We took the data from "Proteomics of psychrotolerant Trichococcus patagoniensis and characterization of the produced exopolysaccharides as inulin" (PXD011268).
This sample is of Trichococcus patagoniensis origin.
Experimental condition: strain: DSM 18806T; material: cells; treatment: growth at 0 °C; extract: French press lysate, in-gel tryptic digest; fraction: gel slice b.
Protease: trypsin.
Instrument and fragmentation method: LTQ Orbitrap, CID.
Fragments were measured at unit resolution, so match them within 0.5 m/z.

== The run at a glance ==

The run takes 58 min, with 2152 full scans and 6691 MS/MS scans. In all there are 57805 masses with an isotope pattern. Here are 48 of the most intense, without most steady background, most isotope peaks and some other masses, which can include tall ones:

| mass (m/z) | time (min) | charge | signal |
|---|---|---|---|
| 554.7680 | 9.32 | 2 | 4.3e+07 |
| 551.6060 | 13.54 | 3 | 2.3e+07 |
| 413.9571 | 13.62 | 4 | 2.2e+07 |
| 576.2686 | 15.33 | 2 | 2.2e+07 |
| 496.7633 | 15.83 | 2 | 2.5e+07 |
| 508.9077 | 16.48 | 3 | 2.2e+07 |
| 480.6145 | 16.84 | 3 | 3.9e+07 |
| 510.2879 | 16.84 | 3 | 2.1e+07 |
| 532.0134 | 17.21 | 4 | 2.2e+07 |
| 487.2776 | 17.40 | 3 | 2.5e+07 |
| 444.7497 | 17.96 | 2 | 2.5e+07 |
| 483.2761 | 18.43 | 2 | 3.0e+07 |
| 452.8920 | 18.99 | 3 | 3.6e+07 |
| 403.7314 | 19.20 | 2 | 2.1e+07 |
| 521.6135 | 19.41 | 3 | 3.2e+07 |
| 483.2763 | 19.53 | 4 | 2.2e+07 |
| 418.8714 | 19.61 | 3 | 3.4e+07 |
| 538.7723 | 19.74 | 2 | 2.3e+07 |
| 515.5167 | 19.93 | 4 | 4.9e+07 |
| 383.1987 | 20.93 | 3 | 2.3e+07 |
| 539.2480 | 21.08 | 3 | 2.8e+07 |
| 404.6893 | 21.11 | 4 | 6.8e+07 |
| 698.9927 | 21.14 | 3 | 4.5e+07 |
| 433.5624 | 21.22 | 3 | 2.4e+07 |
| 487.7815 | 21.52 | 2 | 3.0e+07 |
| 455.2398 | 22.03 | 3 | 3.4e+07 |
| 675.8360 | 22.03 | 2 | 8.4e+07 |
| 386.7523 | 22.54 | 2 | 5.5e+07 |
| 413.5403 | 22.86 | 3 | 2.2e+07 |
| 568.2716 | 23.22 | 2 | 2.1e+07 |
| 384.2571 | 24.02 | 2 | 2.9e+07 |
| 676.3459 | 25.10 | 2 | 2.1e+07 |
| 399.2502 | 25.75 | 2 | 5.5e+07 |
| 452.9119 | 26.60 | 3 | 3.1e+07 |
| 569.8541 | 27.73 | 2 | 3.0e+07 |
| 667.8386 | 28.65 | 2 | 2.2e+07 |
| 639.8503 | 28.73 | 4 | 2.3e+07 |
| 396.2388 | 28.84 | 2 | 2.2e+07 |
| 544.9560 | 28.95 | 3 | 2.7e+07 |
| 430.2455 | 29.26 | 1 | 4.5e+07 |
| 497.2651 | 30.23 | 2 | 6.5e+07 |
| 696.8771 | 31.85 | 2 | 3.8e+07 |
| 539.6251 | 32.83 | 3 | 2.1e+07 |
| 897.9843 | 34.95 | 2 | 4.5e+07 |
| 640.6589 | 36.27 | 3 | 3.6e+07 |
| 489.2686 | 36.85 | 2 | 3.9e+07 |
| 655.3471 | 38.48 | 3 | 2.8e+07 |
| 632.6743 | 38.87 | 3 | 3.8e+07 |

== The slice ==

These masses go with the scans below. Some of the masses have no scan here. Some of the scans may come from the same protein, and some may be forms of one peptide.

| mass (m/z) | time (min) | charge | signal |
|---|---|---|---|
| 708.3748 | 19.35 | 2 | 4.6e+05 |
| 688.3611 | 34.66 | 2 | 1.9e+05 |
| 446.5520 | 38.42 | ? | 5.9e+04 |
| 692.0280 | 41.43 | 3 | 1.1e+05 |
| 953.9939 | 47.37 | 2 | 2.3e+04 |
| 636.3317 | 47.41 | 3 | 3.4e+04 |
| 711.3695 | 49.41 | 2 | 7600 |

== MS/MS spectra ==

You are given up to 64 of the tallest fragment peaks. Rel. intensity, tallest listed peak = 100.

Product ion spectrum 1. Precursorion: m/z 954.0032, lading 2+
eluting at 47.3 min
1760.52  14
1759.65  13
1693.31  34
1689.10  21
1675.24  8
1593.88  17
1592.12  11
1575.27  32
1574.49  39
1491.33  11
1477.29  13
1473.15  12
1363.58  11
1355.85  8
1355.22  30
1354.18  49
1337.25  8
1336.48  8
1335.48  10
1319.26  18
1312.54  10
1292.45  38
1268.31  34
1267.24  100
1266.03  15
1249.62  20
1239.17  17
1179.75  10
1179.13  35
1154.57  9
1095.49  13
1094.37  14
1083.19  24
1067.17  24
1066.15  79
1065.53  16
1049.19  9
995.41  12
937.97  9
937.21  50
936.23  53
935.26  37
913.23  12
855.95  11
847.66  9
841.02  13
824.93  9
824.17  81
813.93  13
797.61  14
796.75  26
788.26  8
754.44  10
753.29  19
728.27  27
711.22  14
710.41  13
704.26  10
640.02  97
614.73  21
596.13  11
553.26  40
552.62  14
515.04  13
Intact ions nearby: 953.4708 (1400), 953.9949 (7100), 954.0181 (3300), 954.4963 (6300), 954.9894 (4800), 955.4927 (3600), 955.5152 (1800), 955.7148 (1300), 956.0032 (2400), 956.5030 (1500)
Sequence: NVTDNALLLEAISGYDAK
Probability: 0.99
Source protein: Glutamyl-tRNA(Gln) amidotransferase subunit A (gatA, A0A2T5IMB0)
What each peak is: 553.26 = y5 | 640.02 = y6 | 753.29 = y7 | 824.17 = y8 | 1066.15 = y10 | 1179.13 = y11 | 1292.45 = y12 | 1363.58 = y13 | 796.75 = y15 2+ | 728.27 = b7 | 841.02 = b8 | 1083.19 = b10 | 1267.24 = b12 | 1574.49 = b15 | 1049.19 = y10-NH3 | 711.22 = b7-NH3 | 936.23 = b9-H2O or y9-NH3 | 754.44 = y7 isotope | 1067.17 = y10 isotope | 1268.31 = b12 isotope

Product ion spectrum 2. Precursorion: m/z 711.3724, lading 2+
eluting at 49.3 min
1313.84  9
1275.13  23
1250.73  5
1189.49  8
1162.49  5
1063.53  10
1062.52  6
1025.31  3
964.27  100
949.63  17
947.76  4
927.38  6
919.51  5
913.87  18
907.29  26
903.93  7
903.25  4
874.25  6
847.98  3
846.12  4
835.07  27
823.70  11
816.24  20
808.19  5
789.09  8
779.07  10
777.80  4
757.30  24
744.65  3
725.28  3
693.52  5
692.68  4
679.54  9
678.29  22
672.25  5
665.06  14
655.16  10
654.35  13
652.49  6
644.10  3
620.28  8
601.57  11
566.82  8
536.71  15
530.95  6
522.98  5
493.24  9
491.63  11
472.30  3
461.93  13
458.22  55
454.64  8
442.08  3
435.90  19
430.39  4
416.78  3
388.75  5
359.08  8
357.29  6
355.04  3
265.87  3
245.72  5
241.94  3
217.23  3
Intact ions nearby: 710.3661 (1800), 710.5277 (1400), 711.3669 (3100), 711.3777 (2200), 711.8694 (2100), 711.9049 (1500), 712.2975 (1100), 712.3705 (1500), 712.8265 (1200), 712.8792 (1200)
Sequence: GGPFVGEIFEELK
Probability: 0.99
Source protein: CCA-adding enzyme (cca, A0A2T5ILP5)
What each peak is: 665.06 = y5 | 907.29 = y7 | 964.27 = y8 | 1063.53 = y9 | 654.35 = y11 2+ | 359.08 = b4 | 458.22 = b5 | 644.10 = b7 | 757.30 = b8 | 1162.49 = b11 | 241.94 = y2-H2O

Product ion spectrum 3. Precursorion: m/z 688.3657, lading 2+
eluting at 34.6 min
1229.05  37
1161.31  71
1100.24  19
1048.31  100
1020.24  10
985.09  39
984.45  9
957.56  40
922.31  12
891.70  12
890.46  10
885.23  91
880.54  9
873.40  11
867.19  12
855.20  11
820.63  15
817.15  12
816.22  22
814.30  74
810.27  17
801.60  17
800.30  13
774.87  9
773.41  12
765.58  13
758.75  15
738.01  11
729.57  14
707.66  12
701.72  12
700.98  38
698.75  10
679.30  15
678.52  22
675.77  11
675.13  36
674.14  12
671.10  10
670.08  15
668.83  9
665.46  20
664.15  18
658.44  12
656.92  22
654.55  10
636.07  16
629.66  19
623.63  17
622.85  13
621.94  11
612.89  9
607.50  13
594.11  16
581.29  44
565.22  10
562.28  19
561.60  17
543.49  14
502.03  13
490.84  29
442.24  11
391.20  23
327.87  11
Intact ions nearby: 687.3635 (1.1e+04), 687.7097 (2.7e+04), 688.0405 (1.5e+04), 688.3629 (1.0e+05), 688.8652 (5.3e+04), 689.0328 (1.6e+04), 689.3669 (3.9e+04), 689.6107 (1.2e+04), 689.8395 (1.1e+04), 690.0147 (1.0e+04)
Sequence: unknown

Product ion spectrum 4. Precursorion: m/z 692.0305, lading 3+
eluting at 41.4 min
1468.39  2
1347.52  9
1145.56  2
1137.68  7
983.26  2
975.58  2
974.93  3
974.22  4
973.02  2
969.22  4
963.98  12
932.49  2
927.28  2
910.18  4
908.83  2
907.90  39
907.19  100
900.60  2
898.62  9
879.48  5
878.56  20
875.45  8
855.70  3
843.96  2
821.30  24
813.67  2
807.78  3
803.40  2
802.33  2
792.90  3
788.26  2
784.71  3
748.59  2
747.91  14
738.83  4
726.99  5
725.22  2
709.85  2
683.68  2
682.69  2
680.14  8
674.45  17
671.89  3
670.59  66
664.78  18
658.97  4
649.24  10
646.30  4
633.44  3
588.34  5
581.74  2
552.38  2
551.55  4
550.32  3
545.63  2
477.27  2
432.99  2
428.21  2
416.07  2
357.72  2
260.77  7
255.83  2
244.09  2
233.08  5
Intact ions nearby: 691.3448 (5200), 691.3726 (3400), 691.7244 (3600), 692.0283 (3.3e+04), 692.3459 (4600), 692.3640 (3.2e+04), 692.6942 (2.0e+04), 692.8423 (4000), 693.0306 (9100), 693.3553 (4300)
Sequence: M[Oxidation]LGDFM[Oxidation]PIYDATVVTKLK
Probability: 0.99
Source protein: Glutamyl-tRNA(Gln) amidotransferase subunit A (gatA, A0A2T5IMB0)
What each peak is: 588.34 = y5 | 788.26 = y7 | 974.22 = y9 | 1347.52 = y12 | 674.45 = y12 2+ | 747.91 = y13 2+ | 821.30 = y14 2+ | 878.56 = y15 2+ | 907.19 = y16 2+ | 963.98 = y17 2+ | 260.77 = b2 | 432.99 = b4 | 726.99 = b6 | 907.90 = b16 2+ | 738.83 = y13-H2O 2+

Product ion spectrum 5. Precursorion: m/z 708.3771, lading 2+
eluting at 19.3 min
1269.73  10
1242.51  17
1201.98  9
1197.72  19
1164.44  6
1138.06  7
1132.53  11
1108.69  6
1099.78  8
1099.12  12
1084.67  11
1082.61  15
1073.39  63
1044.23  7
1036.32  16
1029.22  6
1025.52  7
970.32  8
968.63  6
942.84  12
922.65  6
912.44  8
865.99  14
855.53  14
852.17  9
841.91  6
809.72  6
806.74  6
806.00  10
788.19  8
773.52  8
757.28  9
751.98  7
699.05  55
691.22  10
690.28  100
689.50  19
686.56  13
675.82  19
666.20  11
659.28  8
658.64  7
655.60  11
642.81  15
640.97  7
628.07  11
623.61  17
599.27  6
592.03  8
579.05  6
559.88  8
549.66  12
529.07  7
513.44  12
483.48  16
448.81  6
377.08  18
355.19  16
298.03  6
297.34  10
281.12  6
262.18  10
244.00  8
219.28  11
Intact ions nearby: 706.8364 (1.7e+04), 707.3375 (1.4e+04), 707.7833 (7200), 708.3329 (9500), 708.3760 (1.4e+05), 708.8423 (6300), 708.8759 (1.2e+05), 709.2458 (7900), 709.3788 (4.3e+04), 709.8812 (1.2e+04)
Sequence: GDAVSTQEPITVAK
Probability: 0.90
Source protein: serine-type D-Ala-D-Ala carboxypeptidase (C8U37_1134, A0A2T5IIE6)
What each peak is: 628.07 = y6 | 757.28 = y7 | 1073.39 = y10 | 244.00 = b3 | 659.28 = b7 | 788.19 = b8 | 1099.12 = b11 | 640.97 = b7-H2O | 970.32 = a10 | 699.05 = precursor-H2O 2+

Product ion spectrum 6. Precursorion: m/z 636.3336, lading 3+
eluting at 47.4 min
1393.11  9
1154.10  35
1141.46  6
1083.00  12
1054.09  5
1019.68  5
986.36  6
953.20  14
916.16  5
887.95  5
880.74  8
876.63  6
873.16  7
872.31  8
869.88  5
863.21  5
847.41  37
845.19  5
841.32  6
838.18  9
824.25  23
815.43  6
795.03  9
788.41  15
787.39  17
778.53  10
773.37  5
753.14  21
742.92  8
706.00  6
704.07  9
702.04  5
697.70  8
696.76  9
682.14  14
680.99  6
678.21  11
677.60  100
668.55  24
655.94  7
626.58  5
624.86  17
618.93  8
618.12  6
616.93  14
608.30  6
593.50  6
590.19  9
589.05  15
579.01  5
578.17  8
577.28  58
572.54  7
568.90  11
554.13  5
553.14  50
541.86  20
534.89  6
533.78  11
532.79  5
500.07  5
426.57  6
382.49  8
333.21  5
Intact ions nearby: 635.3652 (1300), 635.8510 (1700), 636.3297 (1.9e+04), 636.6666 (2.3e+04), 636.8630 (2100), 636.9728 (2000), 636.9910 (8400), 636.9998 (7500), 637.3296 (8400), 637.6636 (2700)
The same neutral mass as scan 1, at another charge and at about the same time. The peaks in common include that scan's b8, y5, y7 and y8.
Sequence: NVTDNALLLEAISGYDAK
Probability: 0.99
Source protein: Glutamyl-tRNA(Gln) amidotransferase subunit A (gatA, A0A2T5IMB0)
What each peak is: 333.21 = y3 | 553.14 = y5 | 753.14 = y7 | 824.25 = y8 | 953.20 = y9 | 533.78 = y10 2+ | 682.14 = y13 2+ | 847.41 = y16 2+ | 841.32 = b8 | 677.60 = b13 2+ | 845.19 = b16 2+ | 880.74 = b17 2+ | 838.18 = y16-H2O 2+ | 568.90 = b11-H2O 2+ | 554.13 = y5 isotope

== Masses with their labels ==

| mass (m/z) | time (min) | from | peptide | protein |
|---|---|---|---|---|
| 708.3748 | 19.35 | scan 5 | GDAVSTQEPITVAK | serine-type D-Ala-D-Ala carboxypeptidase (A0A2T5IIE6) |
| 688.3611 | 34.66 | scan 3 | unlabelled | - |
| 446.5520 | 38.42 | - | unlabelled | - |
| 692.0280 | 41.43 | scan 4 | M[Oxidation]LGDFM[Oxidation]PIYDATVVTKLK | gatA |
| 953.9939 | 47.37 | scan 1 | NVTDNALLLEAISGYDAK | gatA |
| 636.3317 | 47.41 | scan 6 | NVTDNALLLEAISGYDAK | gatA |
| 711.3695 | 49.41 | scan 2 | GGPFVGEIFEELK | cca |

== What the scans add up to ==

- Scans 1, 4 and 6: 2 peptides of Glutamyl-tRNA(Gln) amidotransferase subunit A (gatA, A0A2T5IMB0). These scans cover residues 93-110 and 217-234 of its 484 residues.